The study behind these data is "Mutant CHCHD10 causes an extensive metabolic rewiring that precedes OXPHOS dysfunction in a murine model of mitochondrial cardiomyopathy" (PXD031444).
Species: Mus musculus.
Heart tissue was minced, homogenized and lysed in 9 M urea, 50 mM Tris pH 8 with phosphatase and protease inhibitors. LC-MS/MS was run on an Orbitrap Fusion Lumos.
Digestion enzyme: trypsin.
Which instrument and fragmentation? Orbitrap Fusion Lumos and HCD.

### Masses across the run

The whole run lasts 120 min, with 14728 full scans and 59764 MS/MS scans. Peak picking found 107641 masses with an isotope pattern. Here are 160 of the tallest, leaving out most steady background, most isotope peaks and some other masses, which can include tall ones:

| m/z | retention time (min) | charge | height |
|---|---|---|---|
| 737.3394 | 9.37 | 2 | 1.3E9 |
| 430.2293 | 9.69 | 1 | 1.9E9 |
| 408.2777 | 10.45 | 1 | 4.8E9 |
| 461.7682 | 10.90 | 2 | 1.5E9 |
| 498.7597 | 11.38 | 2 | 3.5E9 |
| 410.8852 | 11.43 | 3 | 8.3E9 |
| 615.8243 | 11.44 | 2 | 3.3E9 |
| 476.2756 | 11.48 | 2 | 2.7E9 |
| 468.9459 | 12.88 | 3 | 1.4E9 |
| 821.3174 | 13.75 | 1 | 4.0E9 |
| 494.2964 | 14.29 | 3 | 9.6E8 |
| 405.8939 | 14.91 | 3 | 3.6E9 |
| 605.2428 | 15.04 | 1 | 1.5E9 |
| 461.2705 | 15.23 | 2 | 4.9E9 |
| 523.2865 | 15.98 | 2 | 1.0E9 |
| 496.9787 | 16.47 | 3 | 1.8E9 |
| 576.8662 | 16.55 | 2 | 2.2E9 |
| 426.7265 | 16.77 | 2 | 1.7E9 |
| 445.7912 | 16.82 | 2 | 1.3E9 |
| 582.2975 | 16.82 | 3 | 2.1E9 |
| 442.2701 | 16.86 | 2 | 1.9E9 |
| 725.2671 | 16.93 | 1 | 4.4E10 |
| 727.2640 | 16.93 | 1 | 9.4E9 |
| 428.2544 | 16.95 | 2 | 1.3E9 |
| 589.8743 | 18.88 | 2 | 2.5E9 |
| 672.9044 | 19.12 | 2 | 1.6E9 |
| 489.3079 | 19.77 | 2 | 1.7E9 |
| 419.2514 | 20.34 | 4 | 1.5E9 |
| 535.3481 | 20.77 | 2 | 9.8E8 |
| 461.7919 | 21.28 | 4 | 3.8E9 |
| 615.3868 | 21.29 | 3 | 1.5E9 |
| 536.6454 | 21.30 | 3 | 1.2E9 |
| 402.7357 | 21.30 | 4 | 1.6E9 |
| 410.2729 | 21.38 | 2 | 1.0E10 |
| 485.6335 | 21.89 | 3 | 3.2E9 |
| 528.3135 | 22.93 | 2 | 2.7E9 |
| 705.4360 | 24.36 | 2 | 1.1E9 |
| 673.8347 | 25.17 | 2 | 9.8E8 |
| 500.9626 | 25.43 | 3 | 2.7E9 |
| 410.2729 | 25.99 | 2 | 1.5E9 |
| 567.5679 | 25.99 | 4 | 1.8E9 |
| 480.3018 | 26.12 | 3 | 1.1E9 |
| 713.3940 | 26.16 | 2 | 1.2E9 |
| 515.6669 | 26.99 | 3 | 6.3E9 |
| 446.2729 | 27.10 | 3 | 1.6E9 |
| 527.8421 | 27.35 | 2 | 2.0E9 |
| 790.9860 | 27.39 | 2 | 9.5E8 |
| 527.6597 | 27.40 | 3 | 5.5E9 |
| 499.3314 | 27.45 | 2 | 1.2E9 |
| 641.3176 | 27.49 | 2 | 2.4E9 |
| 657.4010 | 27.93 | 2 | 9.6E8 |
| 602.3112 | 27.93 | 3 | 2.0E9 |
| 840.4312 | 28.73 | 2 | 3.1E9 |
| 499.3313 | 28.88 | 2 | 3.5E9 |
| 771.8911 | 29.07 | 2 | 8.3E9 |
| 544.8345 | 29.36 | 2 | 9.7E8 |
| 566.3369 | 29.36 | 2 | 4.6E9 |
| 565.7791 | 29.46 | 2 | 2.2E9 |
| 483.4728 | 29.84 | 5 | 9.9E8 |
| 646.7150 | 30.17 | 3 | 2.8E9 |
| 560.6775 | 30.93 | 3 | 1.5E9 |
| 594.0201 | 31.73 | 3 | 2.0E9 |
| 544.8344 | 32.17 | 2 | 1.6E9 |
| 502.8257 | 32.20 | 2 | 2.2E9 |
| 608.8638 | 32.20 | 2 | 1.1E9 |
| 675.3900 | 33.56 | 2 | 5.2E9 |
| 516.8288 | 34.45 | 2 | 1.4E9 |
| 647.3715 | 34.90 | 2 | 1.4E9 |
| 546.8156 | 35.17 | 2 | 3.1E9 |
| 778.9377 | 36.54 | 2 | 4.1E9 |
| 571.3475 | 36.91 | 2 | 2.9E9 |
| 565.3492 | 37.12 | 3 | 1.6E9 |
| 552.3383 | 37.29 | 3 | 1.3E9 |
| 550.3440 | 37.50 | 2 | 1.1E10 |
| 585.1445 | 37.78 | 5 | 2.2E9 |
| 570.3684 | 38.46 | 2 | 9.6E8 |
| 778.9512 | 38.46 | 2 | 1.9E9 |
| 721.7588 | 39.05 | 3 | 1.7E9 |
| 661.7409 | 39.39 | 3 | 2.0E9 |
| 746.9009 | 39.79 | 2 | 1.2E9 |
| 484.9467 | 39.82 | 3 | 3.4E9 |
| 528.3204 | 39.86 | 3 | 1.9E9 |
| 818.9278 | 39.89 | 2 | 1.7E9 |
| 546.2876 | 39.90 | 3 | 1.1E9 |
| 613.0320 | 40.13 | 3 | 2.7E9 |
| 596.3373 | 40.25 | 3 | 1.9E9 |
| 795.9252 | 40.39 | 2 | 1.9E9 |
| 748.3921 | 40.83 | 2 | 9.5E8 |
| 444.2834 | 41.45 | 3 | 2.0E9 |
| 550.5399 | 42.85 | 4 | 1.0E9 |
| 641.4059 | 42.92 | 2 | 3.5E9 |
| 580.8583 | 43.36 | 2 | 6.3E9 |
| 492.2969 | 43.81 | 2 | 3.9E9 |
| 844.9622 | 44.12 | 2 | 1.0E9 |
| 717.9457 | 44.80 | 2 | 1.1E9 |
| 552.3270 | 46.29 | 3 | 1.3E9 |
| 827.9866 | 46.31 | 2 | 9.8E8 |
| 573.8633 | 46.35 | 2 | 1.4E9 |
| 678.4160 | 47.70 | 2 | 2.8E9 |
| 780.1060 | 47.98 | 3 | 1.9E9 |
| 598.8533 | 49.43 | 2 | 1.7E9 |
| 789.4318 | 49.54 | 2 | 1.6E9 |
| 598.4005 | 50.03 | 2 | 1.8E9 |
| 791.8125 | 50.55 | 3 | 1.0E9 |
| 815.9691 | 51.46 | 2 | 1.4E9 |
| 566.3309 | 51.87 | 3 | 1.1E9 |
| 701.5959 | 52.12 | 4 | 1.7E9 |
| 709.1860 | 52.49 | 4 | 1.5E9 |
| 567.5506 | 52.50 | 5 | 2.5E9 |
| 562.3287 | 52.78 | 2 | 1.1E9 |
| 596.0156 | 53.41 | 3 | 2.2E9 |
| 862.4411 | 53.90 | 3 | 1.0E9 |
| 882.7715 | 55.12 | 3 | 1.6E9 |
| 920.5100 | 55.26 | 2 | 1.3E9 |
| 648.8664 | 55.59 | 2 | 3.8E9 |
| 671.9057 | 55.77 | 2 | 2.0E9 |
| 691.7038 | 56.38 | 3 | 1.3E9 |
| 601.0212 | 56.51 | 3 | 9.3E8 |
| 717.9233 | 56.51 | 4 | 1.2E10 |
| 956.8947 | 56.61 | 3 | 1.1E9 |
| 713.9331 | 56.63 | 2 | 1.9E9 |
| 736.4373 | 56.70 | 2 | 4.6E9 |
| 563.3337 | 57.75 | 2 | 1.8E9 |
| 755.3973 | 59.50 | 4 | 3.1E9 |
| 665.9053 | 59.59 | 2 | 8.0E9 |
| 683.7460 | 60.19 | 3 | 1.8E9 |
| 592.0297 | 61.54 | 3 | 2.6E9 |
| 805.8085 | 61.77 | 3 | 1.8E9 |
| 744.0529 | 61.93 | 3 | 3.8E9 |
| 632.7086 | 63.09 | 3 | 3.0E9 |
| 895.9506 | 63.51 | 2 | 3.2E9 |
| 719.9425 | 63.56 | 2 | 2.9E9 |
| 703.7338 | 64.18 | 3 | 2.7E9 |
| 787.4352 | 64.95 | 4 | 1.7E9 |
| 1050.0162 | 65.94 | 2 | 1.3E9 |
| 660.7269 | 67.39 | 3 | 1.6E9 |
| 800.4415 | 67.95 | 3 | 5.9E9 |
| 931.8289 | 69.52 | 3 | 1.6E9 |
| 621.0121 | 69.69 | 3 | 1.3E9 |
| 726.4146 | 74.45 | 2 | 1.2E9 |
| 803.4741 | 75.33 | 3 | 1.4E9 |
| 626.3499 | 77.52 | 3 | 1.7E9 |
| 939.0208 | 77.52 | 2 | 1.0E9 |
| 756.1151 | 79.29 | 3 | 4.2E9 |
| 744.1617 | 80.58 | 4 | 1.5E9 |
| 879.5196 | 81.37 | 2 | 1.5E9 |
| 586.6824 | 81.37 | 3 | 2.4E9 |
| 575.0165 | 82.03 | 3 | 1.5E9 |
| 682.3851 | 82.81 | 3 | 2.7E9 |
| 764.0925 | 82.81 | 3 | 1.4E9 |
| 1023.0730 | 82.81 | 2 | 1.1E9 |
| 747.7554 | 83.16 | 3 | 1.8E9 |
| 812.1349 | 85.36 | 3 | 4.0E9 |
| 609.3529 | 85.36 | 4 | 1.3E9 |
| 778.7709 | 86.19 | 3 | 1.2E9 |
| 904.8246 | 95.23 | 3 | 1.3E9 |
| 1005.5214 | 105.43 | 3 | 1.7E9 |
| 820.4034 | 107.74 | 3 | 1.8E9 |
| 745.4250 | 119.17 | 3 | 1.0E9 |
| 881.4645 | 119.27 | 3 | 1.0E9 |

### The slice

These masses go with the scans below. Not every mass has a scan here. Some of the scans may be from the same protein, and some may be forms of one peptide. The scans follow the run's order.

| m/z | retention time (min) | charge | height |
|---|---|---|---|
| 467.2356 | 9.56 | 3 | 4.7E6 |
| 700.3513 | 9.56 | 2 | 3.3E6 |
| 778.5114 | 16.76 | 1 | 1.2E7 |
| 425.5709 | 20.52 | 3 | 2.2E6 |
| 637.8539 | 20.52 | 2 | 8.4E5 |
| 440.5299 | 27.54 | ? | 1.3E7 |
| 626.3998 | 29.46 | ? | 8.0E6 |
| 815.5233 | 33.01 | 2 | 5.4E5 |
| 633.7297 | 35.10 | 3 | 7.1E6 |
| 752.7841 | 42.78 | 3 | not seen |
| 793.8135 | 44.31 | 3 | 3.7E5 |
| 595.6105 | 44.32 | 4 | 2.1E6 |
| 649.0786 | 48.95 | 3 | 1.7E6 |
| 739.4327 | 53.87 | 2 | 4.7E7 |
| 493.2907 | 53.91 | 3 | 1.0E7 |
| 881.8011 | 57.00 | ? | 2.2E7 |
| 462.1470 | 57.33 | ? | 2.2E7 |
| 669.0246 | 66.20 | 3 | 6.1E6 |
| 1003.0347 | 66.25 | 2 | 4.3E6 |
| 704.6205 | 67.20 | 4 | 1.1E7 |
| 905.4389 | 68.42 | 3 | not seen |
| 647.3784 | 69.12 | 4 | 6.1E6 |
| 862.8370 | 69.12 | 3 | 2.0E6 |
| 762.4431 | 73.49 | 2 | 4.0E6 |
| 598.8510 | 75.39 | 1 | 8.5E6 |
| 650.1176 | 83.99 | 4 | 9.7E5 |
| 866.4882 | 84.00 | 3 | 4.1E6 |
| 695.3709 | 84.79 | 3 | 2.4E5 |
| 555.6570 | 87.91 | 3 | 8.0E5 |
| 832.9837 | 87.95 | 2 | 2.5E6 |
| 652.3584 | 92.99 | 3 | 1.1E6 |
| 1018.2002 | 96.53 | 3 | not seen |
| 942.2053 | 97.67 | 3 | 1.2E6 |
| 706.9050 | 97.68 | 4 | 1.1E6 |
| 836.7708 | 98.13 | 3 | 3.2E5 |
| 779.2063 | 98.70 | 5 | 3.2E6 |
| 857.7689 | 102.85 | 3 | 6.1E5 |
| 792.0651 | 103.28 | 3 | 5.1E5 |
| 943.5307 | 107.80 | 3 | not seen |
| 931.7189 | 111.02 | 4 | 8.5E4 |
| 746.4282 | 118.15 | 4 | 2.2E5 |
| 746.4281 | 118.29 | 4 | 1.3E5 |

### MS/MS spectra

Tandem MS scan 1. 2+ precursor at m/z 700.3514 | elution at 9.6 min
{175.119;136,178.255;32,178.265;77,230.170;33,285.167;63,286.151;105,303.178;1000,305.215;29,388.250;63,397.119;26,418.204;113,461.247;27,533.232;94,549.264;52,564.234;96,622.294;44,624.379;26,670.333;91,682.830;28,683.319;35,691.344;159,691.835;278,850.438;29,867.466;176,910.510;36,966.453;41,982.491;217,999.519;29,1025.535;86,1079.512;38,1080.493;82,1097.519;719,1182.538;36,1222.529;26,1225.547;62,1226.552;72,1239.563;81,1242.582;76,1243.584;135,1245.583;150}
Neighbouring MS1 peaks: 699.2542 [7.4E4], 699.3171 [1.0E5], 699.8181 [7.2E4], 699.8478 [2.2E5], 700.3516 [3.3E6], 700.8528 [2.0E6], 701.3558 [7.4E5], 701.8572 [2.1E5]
Annotation:
mz,ion
303.178,y_2
1097.519,b_6
691.835,parent-17^2
982.491,b_5
867.466,b_4
691.344,parent-18^2
175.119,y_1
418.204,y_3
286.151,y_2-17
533.232,y_4
1080.493,b_6-17
285.167,y_2-18
549.264,b_6^2
1079.512,b_6-18
305.215,whole tag
850.438,b_4-17
624.379,b_2
Suggested sequence: [TMTpro]-YRQDDDQR (high)
Protein: Staphylococcal nuclease domain-containing protein 1 (Snd1, Q78PY7)

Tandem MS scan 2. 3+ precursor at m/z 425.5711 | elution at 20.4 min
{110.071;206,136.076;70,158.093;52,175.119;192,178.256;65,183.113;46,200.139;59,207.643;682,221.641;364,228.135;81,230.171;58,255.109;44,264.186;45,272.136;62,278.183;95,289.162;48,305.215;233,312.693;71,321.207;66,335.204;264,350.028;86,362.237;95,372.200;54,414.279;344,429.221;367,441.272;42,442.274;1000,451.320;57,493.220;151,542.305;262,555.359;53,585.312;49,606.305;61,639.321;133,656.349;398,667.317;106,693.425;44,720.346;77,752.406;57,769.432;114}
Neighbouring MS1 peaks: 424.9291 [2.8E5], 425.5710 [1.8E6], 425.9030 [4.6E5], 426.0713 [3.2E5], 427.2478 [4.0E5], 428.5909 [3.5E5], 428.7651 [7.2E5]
Annotation:
mz,ion
442.274,b_1
656.349,y_6-64
429.221,y_4-64
221.641,b_1^2
414.279,a_1
335.204,b_3^2
542.305,y_5-64
305.215,whole tag
110.071,imm H
175.119,y_1
493.220,y_4
769.432,y_7-64
278.183,b_2^2
228.135,int(LN)
720.346,y_6
272.136,y_2-17
606.305,y_5
200.139,int(LN-28)
372.200,y_3-64
555.359,b_2
158.093,y_1-17
289.162,y_2
Suggested sequence: [TMTpro]-HLNLGM[Oxidation]NR (high)
Protein: Ras suppressor protein 1 (Rsu1, Q01730)

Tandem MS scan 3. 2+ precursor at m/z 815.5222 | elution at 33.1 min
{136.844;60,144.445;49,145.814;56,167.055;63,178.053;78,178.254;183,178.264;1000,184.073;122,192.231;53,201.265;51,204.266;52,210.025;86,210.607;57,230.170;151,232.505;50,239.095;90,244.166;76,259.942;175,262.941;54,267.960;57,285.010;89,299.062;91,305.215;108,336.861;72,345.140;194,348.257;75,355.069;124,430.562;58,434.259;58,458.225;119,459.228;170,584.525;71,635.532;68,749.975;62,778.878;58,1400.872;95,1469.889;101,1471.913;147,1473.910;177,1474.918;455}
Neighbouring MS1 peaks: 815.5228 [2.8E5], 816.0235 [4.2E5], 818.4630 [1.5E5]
Annotation: no ion series assigned
Suggested sequence: no peptide assigned

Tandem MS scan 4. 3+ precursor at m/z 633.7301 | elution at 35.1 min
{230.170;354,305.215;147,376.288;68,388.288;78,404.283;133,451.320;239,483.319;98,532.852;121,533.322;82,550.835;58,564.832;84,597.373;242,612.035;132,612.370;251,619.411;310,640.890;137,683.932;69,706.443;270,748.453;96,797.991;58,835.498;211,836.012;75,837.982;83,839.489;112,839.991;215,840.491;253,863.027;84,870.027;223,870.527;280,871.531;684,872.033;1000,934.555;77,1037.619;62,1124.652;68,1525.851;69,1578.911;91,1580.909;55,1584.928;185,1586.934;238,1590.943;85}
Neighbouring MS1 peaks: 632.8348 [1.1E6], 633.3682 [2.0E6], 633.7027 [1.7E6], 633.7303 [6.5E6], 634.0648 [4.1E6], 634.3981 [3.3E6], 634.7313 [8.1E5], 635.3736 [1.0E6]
Annotation:
mz,ion
619.411,y_3
706.443,y_4
597.373,b_5^2
451.320,y_1
305.215,whole tag
640.890,b_6^2
404.283,b_1
532.852,b_4^2
483.319,b_3^2
748.453,y_8^2
533.322,b_2
934.555,y_6
683.932,y_7^2
376.288,a_1
Suggested sequence: [TMTpro]-VEK[TMTpro]VESPAK[TMTpro] (high)
Protein: Staphylococcal nuclease domain-containing protein 1 (Snd1, Q78PY7)

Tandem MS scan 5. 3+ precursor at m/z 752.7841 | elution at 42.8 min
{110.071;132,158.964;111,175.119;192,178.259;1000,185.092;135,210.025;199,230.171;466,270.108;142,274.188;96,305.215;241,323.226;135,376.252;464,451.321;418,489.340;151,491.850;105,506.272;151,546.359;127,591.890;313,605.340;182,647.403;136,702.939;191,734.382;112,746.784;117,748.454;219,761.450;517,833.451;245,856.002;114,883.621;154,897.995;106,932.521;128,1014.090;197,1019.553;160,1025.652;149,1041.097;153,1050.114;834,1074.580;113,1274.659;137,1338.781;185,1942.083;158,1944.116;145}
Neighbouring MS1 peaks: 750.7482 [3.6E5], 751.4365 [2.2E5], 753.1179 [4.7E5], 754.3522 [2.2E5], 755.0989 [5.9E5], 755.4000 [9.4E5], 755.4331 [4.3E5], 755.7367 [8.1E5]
Annotation:
mz,ion
761.450,b_5
376.252,b_1
451.321,y_1
591.890,y_5^2
305.215,whole tag
748.454,y_8^2
883.621,y_2
489.340,b_2
1274.659,b_10
647.403,b_4
546.359,b_3
746.784,parent-18^3
856.002,y_10^2
1074.580,b_8
491.850,y_3^2
Suggested sequence: [TMTpro]-ALGTNPTN[Deamidated]AEVK[TMTpro]K[TMTpro] (high)
Protein: Myosin light chain 1/3, skeletal muscle isoform (Myl1, P05977)

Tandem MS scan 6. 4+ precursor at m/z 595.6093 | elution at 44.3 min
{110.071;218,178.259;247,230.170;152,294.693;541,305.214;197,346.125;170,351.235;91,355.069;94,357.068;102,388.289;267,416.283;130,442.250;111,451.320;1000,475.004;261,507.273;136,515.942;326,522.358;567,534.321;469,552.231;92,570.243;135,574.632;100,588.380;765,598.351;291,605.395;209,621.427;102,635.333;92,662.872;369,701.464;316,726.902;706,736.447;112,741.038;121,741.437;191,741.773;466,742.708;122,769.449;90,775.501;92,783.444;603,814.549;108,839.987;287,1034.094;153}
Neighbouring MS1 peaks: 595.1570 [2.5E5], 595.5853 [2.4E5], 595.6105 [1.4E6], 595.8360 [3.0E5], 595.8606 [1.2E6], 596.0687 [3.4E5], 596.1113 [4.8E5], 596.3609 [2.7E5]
Annotation:
mz,ion
451.320,y_1
588.380,y_2
726.902,b_7^2
783.444,b_8^2
294.693,y_2^2
534.321,b_4^2
662.872,b_6^2
701.464,y_3
598.351,b_5^2
839.987,b_9^2
110.071,imm H
305.214,whole tag
507.273,b_2
814.549,y_4
635.333,b_3
351.235,y_3^2
Suggested sequence: [TMTpro]-SDQK[TMTpro]QEQLLLHK[TMTpro] (high)
Protein: Signal transducer and activator of transcription 1 (Stat1, P42225)

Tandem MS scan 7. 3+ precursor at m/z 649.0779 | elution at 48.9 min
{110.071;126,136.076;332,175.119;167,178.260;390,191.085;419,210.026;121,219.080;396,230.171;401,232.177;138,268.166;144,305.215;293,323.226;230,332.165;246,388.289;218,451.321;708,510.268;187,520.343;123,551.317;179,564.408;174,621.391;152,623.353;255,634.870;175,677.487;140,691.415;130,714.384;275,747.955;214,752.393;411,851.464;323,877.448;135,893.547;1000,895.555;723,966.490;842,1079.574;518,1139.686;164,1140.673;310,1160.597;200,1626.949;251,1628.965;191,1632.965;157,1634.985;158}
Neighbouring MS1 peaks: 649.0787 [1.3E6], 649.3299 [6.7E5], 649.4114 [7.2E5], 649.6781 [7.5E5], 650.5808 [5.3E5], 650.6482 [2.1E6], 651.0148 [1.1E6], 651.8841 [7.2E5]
Annotation:
mz,ion
451.321,y_1
305.215,whole tag
747.955,b_8^2
634.870,b_6^2
564.408,y_2
1139.686,b_5
677.487,y_3
691.415,b_7^2
Suggested sequence: [TMTpro]-TTEAK[TMTpro]ELIK[TMTpro] (fairly high)
Protein: Fibrinogen gamma chain (Fgg, Q8VCM7)

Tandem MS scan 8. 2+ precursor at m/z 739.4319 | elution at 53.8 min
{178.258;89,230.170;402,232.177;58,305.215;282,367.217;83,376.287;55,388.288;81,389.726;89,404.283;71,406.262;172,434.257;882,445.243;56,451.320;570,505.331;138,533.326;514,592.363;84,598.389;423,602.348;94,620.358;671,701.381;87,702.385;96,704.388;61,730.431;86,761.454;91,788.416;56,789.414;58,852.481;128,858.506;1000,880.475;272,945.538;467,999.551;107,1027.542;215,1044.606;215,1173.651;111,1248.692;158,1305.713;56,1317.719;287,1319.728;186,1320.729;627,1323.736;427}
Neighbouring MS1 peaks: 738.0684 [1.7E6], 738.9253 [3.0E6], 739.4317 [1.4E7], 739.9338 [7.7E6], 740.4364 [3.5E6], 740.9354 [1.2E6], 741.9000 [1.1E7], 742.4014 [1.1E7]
Annotation:
mz,ion
858.506,y_4
434.257,b_1
620.358,b_3
451.320,y_1
533.326,b_2
945.538,y_5
598.389,y_2
305.215,whole tag
880.475,b_5
1027.542,b_6
1044.606,y_6
406.262,a_1
505.331,a_2
852.481,a_5
999.551,a_6
602.348,b_3-18
761.454,y_3
730.431,parent-18^2
592.363,a_3
Suggested sequence: [TMTpro]-EVSPYFK[TMTpro] (high)
Protein: Alpha-1-syntrophin (Snta1, Q61234)

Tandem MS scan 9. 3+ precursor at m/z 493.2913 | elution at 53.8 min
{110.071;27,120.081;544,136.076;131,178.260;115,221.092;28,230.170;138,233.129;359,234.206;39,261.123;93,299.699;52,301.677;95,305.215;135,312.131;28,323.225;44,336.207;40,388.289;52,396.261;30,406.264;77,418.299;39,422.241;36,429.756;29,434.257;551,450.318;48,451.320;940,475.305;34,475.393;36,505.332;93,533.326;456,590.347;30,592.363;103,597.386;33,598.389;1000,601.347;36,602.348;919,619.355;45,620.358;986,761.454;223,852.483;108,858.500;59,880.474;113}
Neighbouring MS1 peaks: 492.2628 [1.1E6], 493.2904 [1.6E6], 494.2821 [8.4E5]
Same neutral mass as scan 8, at another charge and at about the same time. The peaks in common include that scan's b_1, b_2, b_3, b_5, y_1, y_2, y_3 and y_4.
Annotation:
mz,ion
598.389,y_2
620.358,b_3
451.320,y_1
602.348,b_3-18
434.257,b_1
120.081,imm F
533.326,b_2
233.129,int(PY-28)
761.454,y_3
305.215,whole tag
136.076,imm Y
880.474,b_5
852.483,a_5
592.363,a_3
261.123,int(PY)
505.332,a_2
406.264,a_1
858.500,y_4
299.699,y_2^2
429.756,y_4^2
Suggested sequence: [TMTpro]-EVSPYFK[TMTpro] (high)
Protein: Alpha-1-syntrophin (Snta1, Q61234)

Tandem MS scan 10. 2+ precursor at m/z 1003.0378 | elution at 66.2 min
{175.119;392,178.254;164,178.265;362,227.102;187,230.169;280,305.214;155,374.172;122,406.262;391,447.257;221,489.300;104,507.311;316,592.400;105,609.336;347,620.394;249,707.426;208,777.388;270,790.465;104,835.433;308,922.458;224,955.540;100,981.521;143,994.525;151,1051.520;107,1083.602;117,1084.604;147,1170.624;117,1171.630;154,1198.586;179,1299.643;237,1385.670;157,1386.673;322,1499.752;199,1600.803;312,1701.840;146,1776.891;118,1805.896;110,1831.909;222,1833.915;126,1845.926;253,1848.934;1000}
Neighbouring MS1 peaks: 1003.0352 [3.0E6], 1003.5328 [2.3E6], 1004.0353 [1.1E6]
Annotation:
mz,ion
175.119,y_1
406.262,b_1
609.336,y_5
507.311,b_2
835.433,y_7
620.394,b_3
922.458,y_8
707.426,b_4
1385.670,y_12
305.214,whole tag
1171.630,b_8 M+1
994.525,parent-17^2
1084.604,b_7 M+1
374.172,int(PEF)
1083.602,b_7
1170.624,b_8
592.400,a_3
790.465,b_5-18
489.300,b_2-18
955.540,b_6
Suggested sequence: [TMTpro]-TTLSTFQSPEFSVTR (high)
Protein: Sorting nexin-5 (Snx5, Q9D8U8)

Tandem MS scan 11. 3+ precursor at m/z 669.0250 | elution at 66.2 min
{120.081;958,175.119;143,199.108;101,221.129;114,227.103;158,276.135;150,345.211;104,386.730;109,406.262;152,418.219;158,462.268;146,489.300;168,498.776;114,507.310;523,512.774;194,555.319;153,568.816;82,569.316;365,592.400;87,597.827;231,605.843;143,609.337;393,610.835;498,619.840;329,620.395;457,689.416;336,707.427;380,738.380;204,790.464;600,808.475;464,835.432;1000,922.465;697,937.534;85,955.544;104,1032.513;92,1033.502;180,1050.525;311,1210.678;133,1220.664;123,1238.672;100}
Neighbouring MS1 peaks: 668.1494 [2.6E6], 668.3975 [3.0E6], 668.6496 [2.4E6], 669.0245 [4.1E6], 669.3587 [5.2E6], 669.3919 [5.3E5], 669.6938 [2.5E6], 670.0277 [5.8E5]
The same neutral mass as scan 10, at another charge and at about the same time. The peaks in common include that scan's b_2, b_3, b_4, b_6, y_1, y_5, y_7 and y_8.
Annotation:
mz,ion
835.432,y_7
120.081,imm F
922.465,y_8
790.464,b_5-18
507.310,b_2
808.475,b_5
620.395,b_3
609.337,y_5
707.427,b_4
689.416,b_4-18
1050.525,y_9
738.380,y_6
1033.502,y_9-17
489.300,b_2-18
418.219,y_7^2
227.103,int(PE)
406.262,b_1
276.135,int(FQ)
462.268,y_4
175.119,y_1
955.544,b_6
199.108,int(PE-28)
1032.513,y_9-18
592.400,a_3
937.534,b_6-18
Suggested sequence: [TMTpro]-TTLSTFQSPEFSVTR (high)
Protein: Sorting nexin-5 (Snx5, Q9D8U8)

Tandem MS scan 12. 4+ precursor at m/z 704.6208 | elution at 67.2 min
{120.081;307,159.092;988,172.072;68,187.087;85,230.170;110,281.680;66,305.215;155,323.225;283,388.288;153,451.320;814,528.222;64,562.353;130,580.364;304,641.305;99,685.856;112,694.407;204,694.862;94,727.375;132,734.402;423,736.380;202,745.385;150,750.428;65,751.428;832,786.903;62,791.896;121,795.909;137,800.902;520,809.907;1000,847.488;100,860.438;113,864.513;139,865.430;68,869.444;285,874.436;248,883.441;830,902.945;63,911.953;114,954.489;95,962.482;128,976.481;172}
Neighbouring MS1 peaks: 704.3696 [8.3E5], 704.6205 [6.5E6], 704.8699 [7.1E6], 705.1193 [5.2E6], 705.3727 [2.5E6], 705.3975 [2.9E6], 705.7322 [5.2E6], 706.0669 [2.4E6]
Annotation:
mz,ion
809.907,b_13^2
159.092,imm W
751.428,y_4
883.441,b_14^2
451.320,y_1
800.902,b_13-18^2
734.402,y_4-17
120.081,imm F
580.364,y_2
874.436,b_14-18^2
694.407,y_3
736.380,b_12-18^2
976.481,b_15^2
305.215,whole tag
745.385,b_12^2
864.513,y_5
562.353,y_2-18
685.856,b_11-18^2
847.488,y_5-17
694.862,b_11^2
172.072,int(GN)
281.680,y_2-18^2
Suggested sequence: [TMTpro]-EGFGHLSPTGTTEFWLGNEK[TMTpro] (fairly high)
Protein: Fibrinogen gamma chain (Fgg, Q8VCM7)

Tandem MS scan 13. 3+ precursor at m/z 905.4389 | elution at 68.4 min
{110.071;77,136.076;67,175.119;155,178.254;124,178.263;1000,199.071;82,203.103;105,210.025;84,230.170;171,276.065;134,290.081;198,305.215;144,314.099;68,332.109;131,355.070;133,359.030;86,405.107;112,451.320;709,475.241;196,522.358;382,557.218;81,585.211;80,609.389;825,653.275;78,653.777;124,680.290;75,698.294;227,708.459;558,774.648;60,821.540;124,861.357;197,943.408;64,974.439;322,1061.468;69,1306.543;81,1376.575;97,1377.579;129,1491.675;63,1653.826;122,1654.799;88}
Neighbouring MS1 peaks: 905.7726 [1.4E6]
Annotation:
mz,ion
609.389,y_3
451.320,y_1
708.459,y_4
522.358,y_2
974.439,b_8
698.294,b_6
290.081,int(C[Carbamidomethyl]E)
861.357,b_7
305.215,whole tag
276.065,int(DC[Carbamidomethyl])
332.109,int(SED)
1377.579,b_12 M+1
653.777,b_11^2 M+1
821.540,y_5
1653.826,y_12
405.107,int(DC[Carbamidomethyl]E)
203.103,a_2
1376.575,b_12
557.218,a_5
585.211,b_5
653.275,b_11^2
110.071,imm H
680.290,b_6-18
1061.468,b_9
314.099,int(SED-18)
136.076,imm Y
Suggested sequence: TEGC[Carbamidomethyl]HLYLSEDALDC[Carbamidomethyl]EIVSAK[TMTpro] (high)
Protein: Adenylyl cyclase-associated protein 2 (Cap2, Q9CYT6)

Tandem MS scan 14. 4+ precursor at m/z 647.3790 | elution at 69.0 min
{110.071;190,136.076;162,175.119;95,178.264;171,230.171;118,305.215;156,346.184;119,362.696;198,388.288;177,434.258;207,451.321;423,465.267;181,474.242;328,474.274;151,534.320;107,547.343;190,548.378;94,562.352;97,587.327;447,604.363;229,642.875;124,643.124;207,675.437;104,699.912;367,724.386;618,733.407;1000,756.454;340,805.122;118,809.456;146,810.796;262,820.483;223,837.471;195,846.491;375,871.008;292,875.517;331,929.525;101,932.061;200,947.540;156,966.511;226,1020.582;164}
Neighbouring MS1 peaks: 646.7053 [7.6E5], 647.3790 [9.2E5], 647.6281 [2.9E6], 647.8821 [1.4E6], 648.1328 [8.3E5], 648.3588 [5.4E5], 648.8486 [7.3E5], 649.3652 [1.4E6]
Annotation:
mz,ion
733.407,b_4
724.386,y_6
587.327,y_5
846.491,b_5
699.912,y_9^2
756.454,y_10^2
875.517,b_10^2
474.242,y_4
871.008,y_12^2
604.363,b_3
966.511,y_8
820.483,y_11^2
643.124,parent-17^4
434.258,b_1
932.061,b_11^2
362.696,y_6^2
837.471,y_7
110.071,imm H
547.343,b_2
1020.582,y_15^2
947.540,b_6
305.215,whole tag
642.875,parent-18^4
346.184,y_3
675.437,int(LK[TMTpro]E)
929.525,b_6-18
562.352,int(K[TMTpro]E)
175.119,y_1
Suggested sequence: [TMTpro]-EIGELTQLK[TMTpro]ELHIQGNR (high)
Protein: Ras suppressor protein 1 (Rsu1, Q01730)

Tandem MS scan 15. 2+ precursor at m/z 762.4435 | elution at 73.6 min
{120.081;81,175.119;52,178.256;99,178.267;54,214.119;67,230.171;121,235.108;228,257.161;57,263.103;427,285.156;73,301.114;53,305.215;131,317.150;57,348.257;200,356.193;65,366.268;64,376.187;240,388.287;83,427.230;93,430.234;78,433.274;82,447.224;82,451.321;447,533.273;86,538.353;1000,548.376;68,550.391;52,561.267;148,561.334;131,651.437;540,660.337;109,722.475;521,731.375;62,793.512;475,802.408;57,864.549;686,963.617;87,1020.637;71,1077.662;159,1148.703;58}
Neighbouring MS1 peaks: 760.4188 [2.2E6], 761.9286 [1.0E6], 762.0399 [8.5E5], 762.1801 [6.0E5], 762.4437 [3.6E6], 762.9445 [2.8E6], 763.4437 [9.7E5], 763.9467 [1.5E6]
Annotation:
mz,ion
864.549,y_6
651.437,y_3
722.475,y_4
793.512,y_5
451.321,y_1
305.215,whole tag
214.119,int(AAA)
Suggested sequence: [TMTpro]-M[Oxidation]AHAAASIK[TMTpro] (fairly high)
Protein: Isoform 7 of Ankyrin-2 (Ank2, Q8C8R3-7)

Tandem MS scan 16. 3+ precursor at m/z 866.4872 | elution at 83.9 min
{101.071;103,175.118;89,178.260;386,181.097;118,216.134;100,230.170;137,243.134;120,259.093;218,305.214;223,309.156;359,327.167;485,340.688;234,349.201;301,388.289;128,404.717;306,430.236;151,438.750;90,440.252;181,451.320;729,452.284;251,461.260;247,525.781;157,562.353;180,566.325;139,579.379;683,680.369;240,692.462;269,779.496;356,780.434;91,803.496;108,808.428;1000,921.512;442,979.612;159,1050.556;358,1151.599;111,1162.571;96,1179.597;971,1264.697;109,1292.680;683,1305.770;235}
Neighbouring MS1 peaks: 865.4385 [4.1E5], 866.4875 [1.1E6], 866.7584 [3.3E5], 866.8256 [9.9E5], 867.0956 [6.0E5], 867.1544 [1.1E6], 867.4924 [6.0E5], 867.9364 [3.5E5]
Annotation:
mz,ion
808.428,b_4
1179.597,b_7
451.320,y_1
579.379,y_2
1292.680,b_8
327.167,int(PTQ)
921.512,b_5
309.156,int(PTQ-18)
1050.556,b_6
779.496,y_4
692.462,y_3
452.284,b_1
680.369,b_3
1305.770,y_9
305.214,whole tag
259.093,int(EE)
440.252,int(LPTQ)
562.353,y_2-17
979.612,y_6
566.325,b_2
243.134,int(IE)
1151.599,a_7
101.071,imm Q
1162.571,b_7-17
780.434,a_4
Suggested sequence: [TMTpro]-FNNQIEELPTQISSLQK[TMTpro] (high)
Protein: Ras suppressor protein 1 (Rsu1, Q01730)

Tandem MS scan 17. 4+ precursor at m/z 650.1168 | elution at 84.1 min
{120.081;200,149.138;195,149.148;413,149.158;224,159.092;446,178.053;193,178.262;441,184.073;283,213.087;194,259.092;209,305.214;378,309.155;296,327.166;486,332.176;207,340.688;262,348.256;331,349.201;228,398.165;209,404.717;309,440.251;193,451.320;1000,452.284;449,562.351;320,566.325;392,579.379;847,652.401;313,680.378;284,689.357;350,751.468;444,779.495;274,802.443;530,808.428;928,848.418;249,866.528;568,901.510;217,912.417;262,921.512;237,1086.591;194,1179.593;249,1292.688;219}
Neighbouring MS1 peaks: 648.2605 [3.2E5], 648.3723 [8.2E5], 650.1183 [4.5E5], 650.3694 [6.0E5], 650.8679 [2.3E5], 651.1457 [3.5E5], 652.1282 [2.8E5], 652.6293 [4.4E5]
Same neutral mass as scan 16, in a different charge state and at about the same time. Shared peaks include scan 16's b_2, b_4, b_5, b_7, b_8, y_1, y_2 and y_4.
Annotation:
mz,ion
451.320,y_1
808.428,b_4
579.379,y_2
866.528,y_5
327.166,int(PTQ)
452.284,b_1
566.325,b_2
305.214,whole tag
562.351,y_2-17
309.155,int(PTQ-18)
779.495,y_4
1179.593,b_7
921.512,b_5
1292.688,b_8
259.092,int(EE)
120.081,imm F
440.251,int(LPTQ)
Suggested sequence: [TMTpro]-FNNQIEELPTQISSLQK[TMTpro] (high)
Protein: Ras suppressor protein 1 (Rsu1, Q01730)

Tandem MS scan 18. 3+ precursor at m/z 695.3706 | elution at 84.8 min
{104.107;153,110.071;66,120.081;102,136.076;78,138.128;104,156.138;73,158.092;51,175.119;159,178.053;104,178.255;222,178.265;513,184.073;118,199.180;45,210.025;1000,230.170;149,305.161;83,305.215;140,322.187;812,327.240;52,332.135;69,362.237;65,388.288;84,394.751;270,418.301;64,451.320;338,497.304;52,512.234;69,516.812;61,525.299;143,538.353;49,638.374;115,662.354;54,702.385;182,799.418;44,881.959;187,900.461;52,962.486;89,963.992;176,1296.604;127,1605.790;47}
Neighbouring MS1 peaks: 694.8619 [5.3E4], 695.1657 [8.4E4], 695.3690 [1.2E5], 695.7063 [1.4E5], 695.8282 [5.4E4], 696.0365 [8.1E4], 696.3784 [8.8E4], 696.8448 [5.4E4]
Annotation:
mz,ion
322.187,y_2
394.751,b_4^2
881.959,b_12^2
702.385,b_9^2
175.119,y_1
305.215,whole tag
1296.604,y_10
120.081,imm F
305.161,y_2-17
418.301,b_1
516.812,b_6^2
158.092,y_1-17
Suggested sequence: [TMTpro]-IRVDIMENQIMDFR (fairly high)
Protein: Glutathione S-transferase Mu 5 (Gstm5, P48774)

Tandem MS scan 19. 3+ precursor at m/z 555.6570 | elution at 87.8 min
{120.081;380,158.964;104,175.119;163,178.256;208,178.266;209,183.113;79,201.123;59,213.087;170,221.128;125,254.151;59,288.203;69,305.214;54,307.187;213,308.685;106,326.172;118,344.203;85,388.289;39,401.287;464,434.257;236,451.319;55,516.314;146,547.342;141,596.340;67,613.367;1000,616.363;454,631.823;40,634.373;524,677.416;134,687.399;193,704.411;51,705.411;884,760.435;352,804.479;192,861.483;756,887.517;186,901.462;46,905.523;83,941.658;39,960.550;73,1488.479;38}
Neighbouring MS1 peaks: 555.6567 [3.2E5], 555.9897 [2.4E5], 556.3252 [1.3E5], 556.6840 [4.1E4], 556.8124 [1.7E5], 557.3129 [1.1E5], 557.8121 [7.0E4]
Annotation:
mz,ion
613.367,y_5
705.411,b_4
861.483,y_7
634.373,b_3
401.287,y_3
120.081,imm F
760.435,y_6
434.257,b_1
307.187,y_5^2
687.399,b_4-18
804.479,b_5
887.517,b_6-18
213.087,int(PD)
175.119,y_1
516.314,y_4
547.342,b_2
677.416,a_4
326.172,int(PDI)
905.523,b_6
183.113,int(LS-18)
960.550,y_8
288.203,y_2
596.340,y_5-17
201.123,int(LS)
305.214,whole tag
Suggested sequence: [TMTpro]-ELSAVTFPDIIR (high)
Protein: Signal transducer and activator of transcription 1 (Stat1, P42225)

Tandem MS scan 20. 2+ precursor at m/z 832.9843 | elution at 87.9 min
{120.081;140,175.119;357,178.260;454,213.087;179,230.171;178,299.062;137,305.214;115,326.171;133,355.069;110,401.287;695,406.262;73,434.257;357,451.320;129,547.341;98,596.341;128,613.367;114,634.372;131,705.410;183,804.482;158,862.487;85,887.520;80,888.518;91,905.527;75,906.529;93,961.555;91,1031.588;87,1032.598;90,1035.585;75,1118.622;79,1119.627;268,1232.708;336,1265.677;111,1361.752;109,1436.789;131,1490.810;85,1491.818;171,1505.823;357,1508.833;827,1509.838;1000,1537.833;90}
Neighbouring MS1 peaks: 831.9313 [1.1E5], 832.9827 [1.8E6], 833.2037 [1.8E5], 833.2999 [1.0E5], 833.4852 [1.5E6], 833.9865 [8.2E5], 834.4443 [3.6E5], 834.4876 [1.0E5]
The same neutral mass as scan 19, in a different charge state and at about the same time. Recurring here: that scan's b_2, b_3, b_4, b_5, b_6, y_1, y_3 and y_5.
Annotation:
mz,ion
401.287,y_3
434.257,b_1
175.119,y_1
705.410,b_4
804.482,b_5
120.081,imm F
326.171,int(PDI)
634.372,b_3
596.341,y_5-17
305.214,whole tag
613.367,y_5
547.341,b_2
1032.598,y_9 M+1
1031.588,y_9
887.520,b_6-18
1118.622,y_10
905.527,b_6
406.262,a_1
Suggested sequence: [TMTpro]-ELSAVTFPDIIR (high)
Protein: Signal transducer and activator of transcription 1 (Stat1, P42225)

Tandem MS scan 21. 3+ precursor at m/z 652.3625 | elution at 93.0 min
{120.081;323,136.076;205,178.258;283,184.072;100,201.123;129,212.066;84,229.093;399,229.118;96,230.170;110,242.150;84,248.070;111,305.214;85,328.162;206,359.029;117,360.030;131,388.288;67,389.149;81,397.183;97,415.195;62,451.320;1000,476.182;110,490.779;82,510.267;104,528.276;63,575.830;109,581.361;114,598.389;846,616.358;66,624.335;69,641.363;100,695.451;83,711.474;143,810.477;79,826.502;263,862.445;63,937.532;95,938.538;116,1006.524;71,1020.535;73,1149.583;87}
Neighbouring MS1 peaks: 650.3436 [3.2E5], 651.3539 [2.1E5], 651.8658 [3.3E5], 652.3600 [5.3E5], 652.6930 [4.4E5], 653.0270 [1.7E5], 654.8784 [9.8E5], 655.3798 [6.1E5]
Annotation:
mz,ion
451.320,y_1
598.389,y_2
229.093,b_2
120.081,imm F
826.502,y_4
328.162,b_3
711.474,y_3
201.123,int(SL)
581.361,y_2-17
248.070,int(SC[Carbamidomethyl])
476.182,int(SC[Carbamidomethyl]ID)
510.267,b_5-18
641.363,b_6
397.183,b_4-18
229.118,int(ID)
305.214,whole tag
212.066,b_2-17
242.150,int(LQ)
389.149,int(C[Carbamidomethyl]ID)
624.335,b_6-17
528.276,b_5
415.195,b_4
Suggested sequence: NNVSLLQSC[Carbamidomethyl]IDLFK[TMTpro] (high)
Protein: Sorting nexin-5 (Snx5, Q9D8U8)

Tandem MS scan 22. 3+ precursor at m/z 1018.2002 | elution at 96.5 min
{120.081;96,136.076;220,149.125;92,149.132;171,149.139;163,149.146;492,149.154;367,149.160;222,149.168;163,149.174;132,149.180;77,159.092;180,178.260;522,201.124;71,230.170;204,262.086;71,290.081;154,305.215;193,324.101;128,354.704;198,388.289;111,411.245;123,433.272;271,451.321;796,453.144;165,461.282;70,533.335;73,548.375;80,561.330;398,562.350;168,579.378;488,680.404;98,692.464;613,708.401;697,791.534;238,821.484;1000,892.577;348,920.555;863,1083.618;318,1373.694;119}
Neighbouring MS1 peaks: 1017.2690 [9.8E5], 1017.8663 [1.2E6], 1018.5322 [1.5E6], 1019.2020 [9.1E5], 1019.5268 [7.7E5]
Annotation:
mz,ion
821.484,b_4
920.555,b_5
451.321,y_1
708.401,b_3
692.464,y_3
579.378,y_2
561.330,b_2
892.577,y_5
1083.618,b_6
433.272,b_1
791.534,y_4
136.076,imm Y
305.215,whole tag
159.092,imm W
562.350,y_2-17
453.144,int(YC[Carbamidomethyl]E)
290.081,int(C[Carbamidomethyl]E)
324.101,int(YC[Carbamidomethyl])
680.404,a_3
120.081,imm F
533.335,a_2
262.086,int(C[Carbamidomethyl]E-28)
201.124,int(TV)
Suggested sequence: [TMTpro]-QQFLVYC[Carbamidomethyl]EIDGSGN[Deamidated]GWTVLQK[TMTpro] selected as M+1 (fairly high)
Protein: Fibrinogen gamma chain (Fgg, Q8VCM7)

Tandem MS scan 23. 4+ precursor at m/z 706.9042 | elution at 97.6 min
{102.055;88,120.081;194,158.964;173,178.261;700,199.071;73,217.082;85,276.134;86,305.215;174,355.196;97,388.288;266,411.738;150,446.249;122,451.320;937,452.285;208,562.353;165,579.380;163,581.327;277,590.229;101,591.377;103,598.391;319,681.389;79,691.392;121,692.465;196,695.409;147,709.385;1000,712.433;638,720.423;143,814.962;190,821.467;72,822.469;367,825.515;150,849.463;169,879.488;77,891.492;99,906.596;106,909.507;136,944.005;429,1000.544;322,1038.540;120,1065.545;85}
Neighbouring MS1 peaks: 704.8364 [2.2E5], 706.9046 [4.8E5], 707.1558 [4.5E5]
Annotation:
mz,ion
709.385,b_3
451.320,y_1
712.433,y_3
944.005,b_11^2
822.469,b_4
1000.544,b_12^2
598.391,y_2
581.327,b_2
452.285,b_1
120.081,imm F
814.962,b_9^2
305.215,whole tag
562.353,int(K[TMTpro]E)
825.515,y_4
695.409,y_3-17
720.423,int(ESAK[TMTpro])
909.507,b_5
691.392,int(K[TMTpro]EE)
1038.540,b_6
591.377,int(SAK[TMTpro])
891.492,b_5-18
102.055,imm E
217.082,int(SE)
681.389,a_3
879.488,b_10^2
199.071,int(SE-18)
Suggested sequence: [TMTpro]-FEQLSESAK[TMTpro]EELINFK[TMTpro] (high)
Protein: Sorting nexin-5 (Snx5, Q9D8U8)

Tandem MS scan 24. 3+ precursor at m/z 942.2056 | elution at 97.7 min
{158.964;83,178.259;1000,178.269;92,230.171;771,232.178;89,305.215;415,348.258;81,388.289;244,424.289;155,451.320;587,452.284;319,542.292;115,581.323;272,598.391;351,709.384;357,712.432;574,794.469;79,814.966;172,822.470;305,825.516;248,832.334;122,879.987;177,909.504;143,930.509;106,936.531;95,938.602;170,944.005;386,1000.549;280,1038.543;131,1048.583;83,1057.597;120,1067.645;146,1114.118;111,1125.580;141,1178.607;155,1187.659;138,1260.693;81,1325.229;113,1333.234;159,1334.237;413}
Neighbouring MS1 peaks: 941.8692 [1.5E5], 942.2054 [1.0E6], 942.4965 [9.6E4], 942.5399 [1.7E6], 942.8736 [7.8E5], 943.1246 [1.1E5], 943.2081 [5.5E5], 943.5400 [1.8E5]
The same neutral mass as scan 23, in a different charge state and at about the same time. Shared peaks include that scan's b_6, b_9^2, b_11^2, b_12^2, y_1, y_2, y_3 and y_4.
Annotation:
mz,ion
451.320,y_1
712.432,y_3
305.215,whole tag
944.005,b_11^2
709.384,b_3
598.391,y_2
452.284,b_1
822.470,b_4
1000.549,b_12^2
581.323,b_2
825.516,y_4
814.966,b_9^2
938.602,y_5
424.289,a_1
1178.607,b_8-18
1067.645,y_6
909.504,b_5
1125.580,b_7
1187.659,b_15^2
1038.543,b_6
1114.118,b_14^2
936.531,parent-17^3
1048.583,b_13-17^2
Suggested sequence: [TMTpro]-FEQLSESAK[TMTpro]EELINFK[TMTpro] (high)
Protein: Sorting nexin-5 (Snx5, Q9D8U8)

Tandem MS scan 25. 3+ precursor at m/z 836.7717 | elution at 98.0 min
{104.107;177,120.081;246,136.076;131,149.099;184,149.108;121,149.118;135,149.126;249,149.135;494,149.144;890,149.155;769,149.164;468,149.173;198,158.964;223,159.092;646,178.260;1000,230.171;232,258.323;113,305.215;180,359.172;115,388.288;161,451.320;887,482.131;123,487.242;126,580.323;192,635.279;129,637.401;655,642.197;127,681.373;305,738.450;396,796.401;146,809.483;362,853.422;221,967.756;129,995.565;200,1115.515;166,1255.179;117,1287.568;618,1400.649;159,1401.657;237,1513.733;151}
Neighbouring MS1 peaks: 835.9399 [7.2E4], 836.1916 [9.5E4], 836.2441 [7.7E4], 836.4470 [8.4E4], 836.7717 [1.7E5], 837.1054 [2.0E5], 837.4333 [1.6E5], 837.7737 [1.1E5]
Annotation:
mz,ion
451.320,y_1
637.401,y_2
159.092,imm W
1287.568,b_10
738.450,y_3
809.483,y_4
681.373,b_4
120.081,imm F
1401.657,b_11 M+1
853.422,b_6
995.565,y_5
580.323,b_3
305.215,whole tag
1115.515,b_8
1400.649,b_11
1513.733,b_12
796.401,b_5
359.172,int(WAT)
Suggested sequence: [TMTpro]-SSTTN[Deamidated]GFDDGIIWATWK[TMTpro] (high)
Protein: Fibrinogen gamma chain (Fgg, Q8VCM7)

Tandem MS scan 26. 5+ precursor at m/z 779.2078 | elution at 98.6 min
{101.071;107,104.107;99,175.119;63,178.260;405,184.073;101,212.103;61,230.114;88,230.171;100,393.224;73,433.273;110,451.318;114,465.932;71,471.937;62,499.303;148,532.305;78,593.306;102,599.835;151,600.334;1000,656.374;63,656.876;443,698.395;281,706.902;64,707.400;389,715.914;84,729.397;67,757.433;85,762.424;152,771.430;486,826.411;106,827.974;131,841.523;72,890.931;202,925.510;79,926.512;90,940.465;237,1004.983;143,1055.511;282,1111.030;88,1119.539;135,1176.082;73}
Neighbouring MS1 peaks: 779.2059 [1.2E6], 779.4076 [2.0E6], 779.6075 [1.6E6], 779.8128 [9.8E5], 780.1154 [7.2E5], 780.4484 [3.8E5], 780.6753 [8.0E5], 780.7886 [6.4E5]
Annotation: no ion series assigned
Suggested sequence: none found

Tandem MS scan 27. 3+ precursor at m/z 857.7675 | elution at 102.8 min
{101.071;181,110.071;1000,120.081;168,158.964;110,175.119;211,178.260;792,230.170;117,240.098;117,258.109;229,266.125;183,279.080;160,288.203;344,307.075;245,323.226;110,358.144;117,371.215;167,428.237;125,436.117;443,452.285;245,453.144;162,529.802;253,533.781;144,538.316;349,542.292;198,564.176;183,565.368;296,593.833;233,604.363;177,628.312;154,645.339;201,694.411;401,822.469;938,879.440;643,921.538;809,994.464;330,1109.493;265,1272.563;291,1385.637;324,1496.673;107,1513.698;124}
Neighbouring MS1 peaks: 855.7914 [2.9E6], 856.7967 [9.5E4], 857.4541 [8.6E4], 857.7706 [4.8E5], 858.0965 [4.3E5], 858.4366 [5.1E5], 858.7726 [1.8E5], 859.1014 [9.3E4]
Annotation:
mz,ion
110.071,imm H
822.469,b_4
921.538,b_5
879.440,y_7
694.411,b_3
288.203,y_2
994.464,y_8
1385.637,y_11
565.368,b_2
1272.563,y_10
1109.493,y_9
529.802,b_6^2
452.285,b_1
593.833,b_7^2
258.109,int(EQ)
175.119,y_1
645.339,y_5
266.125,int(HQ)
101.071,imm Q
120.081,imm F
628.312,y_5-17
1513.698,y_12
240.098,int(EQ-18)
358.144,int(PME)
1496.673,y_12-17
Suggested sequence: [TMTpro]-FLEQVHQLYDDSFPMEIR (high)
Protein: Signal transducer and activator of transcription 1 (Stat1, P42225)

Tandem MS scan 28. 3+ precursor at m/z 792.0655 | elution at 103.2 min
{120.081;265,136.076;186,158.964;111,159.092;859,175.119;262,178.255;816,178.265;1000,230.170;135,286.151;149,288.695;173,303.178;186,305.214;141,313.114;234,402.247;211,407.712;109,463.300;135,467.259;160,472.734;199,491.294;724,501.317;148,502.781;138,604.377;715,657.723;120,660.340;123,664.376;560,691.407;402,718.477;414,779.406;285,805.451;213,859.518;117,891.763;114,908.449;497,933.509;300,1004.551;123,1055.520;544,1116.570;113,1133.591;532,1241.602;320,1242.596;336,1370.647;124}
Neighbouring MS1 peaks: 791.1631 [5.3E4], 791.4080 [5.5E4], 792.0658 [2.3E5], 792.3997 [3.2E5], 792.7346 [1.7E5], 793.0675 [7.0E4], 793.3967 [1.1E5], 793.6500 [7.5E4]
Annotation:
mz,ion
159.092,imm W
491.294,b_1
604.377,b_2
664.376,y_5
1055.520,y_8
1133.591,b_7
908.449,y_7
691.407,b_3
1242.596,y_9 M+1
1241.602,y_9
933.509,b_5
779.406,y_6
120.081,imm F
175.119,y_1
805.451,b_4
402.247,y_3
136.076,imm Y
303.178,y_2
286.151,y_2-17
501.317,y_4
305.214,whole tag
463.300,a_1
1370.647,y_10
1004.551,b_6
1116.570,b_7-17
Suggested sequence: [TMTpro]-WISNQAEWFEDYVVQR (high)
Protein: Protein PET100 homolog, mitochondrial (Pet100, P0DJE0)

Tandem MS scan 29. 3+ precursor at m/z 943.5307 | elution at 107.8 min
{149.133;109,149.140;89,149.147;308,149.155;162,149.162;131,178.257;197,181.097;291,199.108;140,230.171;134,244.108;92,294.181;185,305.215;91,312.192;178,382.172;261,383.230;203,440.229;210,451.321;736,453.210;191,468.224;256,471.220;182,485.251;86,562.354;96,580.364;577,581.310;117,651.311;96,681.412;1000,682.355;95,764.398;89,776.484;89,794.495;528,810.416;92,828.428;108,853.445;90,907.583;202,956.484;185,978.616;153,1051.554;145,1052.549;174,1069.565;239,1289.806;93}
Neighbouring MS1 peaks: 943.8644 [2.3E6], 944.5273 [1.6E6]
Annotation:
mz,ion
681.412,y_3
451.321,y_1
580.364,y_2
794.495,y_4
181.097,int(PT-18)
468.224,b_4-17
1069.565,b_9
383.230,int(APTL)
907.583,y_5
294.181,int(PTL-18)
956.484,b_8
471.220,int(PSGGTA)
312.192,int(PTL)
1052.549,b_9-17
978.616,y_6
1051.554,b_9-18
199.108,int(PT)
581.310,b_5-17
828.428,b_7
562.354,y_2-18
682.355,b_6-17
1289.806,y_9
244.108,int(GW)
810.416,b_7-18
305.215,whole tag
776.484,y_4-18
485.251,b_4
Suggested sequence: QIGWLTEQLPSGGTAPTLALLTEK[TMTpro] (fairly high)
Protein: Alpha-1-syntrophin (Snta1, Q61234)

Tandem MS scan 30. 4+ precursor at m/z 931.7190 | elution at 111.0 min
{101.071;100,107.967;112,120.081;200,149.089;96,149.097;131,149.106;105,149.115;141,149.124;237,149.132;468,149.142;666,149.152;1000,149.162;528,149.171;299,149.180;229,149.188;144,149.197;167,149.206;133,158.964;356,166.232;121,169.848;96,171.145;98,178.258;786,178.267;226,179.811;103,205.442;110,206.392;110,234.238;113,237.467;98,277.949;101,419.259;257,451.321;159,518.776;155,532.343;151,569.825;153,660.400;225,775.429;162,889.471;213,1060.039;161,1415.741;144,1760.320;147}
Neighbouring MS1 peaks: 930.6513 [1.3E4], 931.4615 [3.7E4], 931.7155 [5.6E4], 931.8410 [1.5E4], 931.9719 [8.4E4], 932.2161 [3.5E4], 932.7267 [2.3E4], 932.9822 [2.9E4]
Annotation:
mz,ion
419.259,b_1
660.400,b_3
889.471,b_5
120.081,imm F
775.429,b_4
1060.039,y_14^2
532.343,b_2
1415.741,y_8
101.071,imm Q
Suggested sequence: [TMTpro]-NLQDNFQEDPVQMSMIIYNC[Carbamidomethyl]LK[TMTpro]EER selected as M+1 (fairly high)
Protein: Signal transducer and activator of transcription 1 (Stat1, P42225)

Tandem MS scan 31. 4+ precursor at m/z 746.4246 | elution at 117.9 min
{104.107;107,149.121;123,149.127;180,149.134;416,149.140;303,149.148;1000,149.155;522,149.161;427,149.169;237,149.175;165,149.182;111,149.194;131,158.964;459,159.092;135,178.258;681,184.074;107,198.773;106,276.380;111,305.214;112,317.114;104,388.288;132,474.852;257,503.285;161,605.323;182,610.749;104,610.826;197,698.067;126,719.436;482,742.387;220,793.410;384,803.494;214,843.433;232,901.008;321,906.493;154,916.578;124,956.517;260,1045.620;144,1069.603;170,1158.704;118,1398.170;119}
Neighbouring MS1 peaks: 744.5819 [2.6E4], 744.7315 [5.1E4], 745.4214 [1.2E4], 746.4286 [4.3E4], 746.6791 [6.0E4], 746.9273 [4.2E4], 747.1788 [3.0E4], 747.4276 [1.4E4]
Annotation:
mz,ion
719.436,b_7^2
793.410,b_4
901.008,b_10^2
956.517,y_8
843.433,y_7
742.387,y_6
605.323,y_5
1069.603,y_9
906.493,b_5
305.214,whole tag
Suggested sequence: [TMTpro]-MVEEIVK[TMTpro]YEALLLTHETSIR (fairly high)
Protein: Fibrinogen gamma chain (Fgg, Q8VCM7)

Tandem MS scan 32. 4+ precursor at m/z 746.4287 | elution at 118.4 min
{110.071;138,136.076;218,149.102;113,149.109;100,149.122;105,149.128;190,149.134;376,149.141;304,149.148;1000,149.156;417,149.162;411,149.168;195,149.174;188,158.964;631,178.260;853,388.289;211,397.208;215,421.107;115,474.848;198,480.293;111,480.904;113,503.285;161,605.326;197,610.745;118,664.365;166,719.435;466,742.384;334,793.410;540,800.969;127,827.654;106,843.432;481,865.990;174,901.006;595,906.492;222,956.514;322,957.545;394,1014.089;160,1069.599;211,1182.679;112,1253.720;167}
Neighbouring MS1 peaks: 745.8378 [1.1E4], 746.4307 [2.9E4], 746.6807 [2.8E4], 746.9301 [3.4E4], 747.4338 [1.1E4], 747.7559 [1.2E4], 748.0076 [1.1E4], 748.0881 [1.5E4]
The same precursor as scan 31. Recurring here: that scan's b_5, b_7^2, b_10^2, y_5, y_6, y_7, y_8 and y_9.
Annotation:
mz,ion
901.006,b_10^2
793.410,b_4
843.432,y_7
719.435,b_7^2
957.545,b_11^2
742.384,y_6
956.514,y_8
906.492,b_5
136.076,imm Y
1069.599,y_9
605.326,y_5
1253.720,y_11
664.365,b_3
1014.089,b_12^2
110.071,imm H
800.969,b_8^2
1182.679,y_10
Suggested sequence: [TMTpro]-MVEEIVK[TMTpro]YEALLLTHETSIR (high)
Protein: Fibrinogen gamma chain (Fgg, Q8VCM7)

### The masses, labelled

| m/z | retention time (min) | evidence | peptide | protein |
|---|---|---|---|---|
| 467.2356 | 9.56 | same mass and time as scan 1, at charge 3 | [TMTpro]-YRQDDDQR | Snd1 |
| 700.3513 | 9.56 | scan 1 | [TMTpro]-YRQDDDQR | Snd1 |
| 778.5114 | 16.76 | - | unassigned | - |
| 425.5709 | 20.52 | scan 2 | [TMTpro]-HLNLGM[Oxidation]NR | Rsu1 |
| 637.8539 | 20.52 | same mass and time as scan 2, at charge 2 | [TMTpro]-HLNLGM[Oxidation]NR | Rsu1 |
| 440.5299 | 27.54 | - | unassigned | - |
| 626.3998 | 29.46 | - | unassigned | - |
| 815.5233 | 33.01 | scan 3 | unassigned | - |
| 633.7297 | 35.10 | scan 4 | [TMTpro]-VEK[TMTpro]VESPAK[TMTpro] | Snd1 |
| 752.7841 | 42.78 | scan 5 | [TMTpro]-ALGTNPTN[Deamidated]AEVK[TMTpro]K[TMTpro] | Myl1 |
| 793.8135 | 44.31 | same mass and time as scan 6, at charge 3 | [TMTpro]-SDQK[TMTpro]QEQLLLHK[TMTpro] | Stat1 |
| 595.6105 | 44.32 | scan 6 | [TMTpro]-SDQK[TMTpro]QEQLLLHK[TMTpro] | Stat1 |
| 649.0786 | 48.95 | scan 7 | [TMTpro]-TTEAK[TMTpro]ELIK[TMTpro] | Fgg |
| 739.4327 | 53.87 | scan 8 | [TMTpro]-EVSPYFK[TMTpro] | Snta1 |
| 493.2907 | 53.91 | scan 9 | [TMTpro]-EVSPYFK[TMTpro] | Snta1 |
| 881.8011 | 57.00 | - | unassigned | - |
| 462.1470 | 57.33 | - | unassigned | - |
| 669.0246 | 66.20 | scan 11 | [TMTpro]-TTLSTFQSPEFSVTR | Snx5 |
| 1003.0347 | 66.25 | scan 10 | [TMTpro]-TTLSTFQSPEFSVTR | Snx5 |
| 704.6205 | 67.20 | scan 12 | [TMTpro]-EGFGHLSPTGTTEFWLGNEK[TMTpro] | Fgg |
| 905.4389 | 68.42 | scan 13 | TEGC[Carbamidomethyl]HLYLSEDALDC[Carbamidomethyl]EIVSAK[TMTpro] | Cap2 |
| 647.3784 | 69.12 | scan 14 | [TMTpro]-EIGELTQLK[TMTpro]ELHIQGNR | Rsu1 |
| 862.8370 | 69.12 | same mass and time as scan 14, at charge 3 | [TMTpro]-EIGELTQLK[TMTpro]ELHIQGNR | Rsu1 |
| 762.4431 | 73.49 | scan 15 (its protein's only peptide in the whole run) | [TMTpro]-M[Oxidation]AHAAASIK[TMTpro] | Ank2 (rests on one peptide) |
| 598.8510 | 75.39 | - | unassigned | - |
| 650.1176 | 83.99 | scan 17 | [TMTpro]-FNNQIEELPTQISSLQK[TMTpro] | Rsu1 |
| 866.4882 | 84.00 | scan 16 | [TMTpro]-FNNQIEELPTQISSLQK[TMTpro] | Rsu1 |
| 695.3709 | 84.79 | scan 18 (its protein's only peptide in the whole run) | [TMTpro]-IRVDIMENQIMDFR | Gstm5 (rests on one peptide) |
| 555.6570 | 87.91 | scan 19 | [TMTpro]-ELSAVTFPDIIR | Stat1 |
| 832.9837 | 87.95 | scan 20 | [TMTpro]-ELSAVTFPDIIR | Stat1 |
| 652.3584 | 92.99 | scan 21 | NNVSLLQSC[Carbamidomethyl]IDLFK[TMTpro] | Snx5 |
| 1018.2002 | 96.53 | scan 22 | [TMTpro]-QQFLVYC[Carbamidomethyl]EIDGSGN[Deamidated]GWTVLQK[TMTpro] selected as M+1 | Fgg |
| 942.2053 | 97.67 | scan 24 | [TMTpro]-FEQLSESAK[TMTpro]EELINFK[TMTpro] | Snx5 |
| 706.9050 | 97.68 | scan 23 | [TMTpro]-FEQLSESAK[TMTpro]EELINFK[TMTpro] | Snx5 |
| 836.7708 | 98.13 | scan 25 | [TMTpro]-SSTTN[Deamidated]GFDDGIIWATWK[TMTpro] | Fgg |
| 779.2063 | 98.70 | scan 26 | unassigned | - |
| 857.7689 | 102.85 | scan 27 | [TMTpro]-FLEQVHQLYDDSFPMEIR | Stat1 |
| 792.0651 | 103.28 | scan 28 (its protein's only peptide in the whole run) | [TMTpro]-WISNQAEWFEDYVVQR | Pet100 (rests on one peptide) |
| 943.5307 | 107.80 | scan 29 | QIGWLTEQLPSGGTAPTLALLTEK[TMTpro] | Snta1 |
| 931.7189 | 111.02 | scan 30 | [TMTpro]-NLQDNFQEDPVQMSMIIYNC[Carbamidomethyl]LK[TMTpro]EER selected as M+1 | Stat1 |
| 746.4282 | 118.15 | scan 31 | [TMTpro]-MVEEIVK[TMTpro]YEALLLTHETSIR | Fgg |
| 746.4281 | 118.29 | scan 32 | [TMTpro]-MVEEIVK[TMTpro]YEALLLTHETSIR | Fgg |

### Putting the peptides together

- Scans 1 and 4: 2 peptides of Staphylococcal nuclease domain-containing protein 1 (Snd1, Q78PY7). These scans cover residues 465-472 and 750-758 of its 910 residues.
- Scans 2, 14, 16 and 17: 3 peptides of Ras suppressor protein 1 (Rsu1, Q01730). These scans cover residues 71-87, 90-97 and 175-191 of its 277 residues.
- Scans 6, 19, 20, 27 and 30: 4 peptides of Signal transducer and activator of transcription 1 (Stat1, P42225). These scans cover residues 14-31, 89-113, 190-201 and 638-649 of its 749 residues.
- Scans 7, 12, 22, 25, 31 and 32: 5 peptides of Fibrinogen gamma chain (Fgg, Q8VCM7). These scans cover residues 79-87, 114-133, 201-221, 238-257 and 382-398 of its 436 residues.
- Scans 8, 9 and 29: 2 peptides of Alpha-1-syntrophin (Snta1, Q61234). These scans cover residues 165-171 and 290-313 of its 503 residues.
- Scans 10, 11, 21, 23 and 24: 3 peptides of Sorting nexin-5 (Snx5, Q9D8U8). These scans cover residues 53-67, 350-365 and 389-402 of its 404 residues.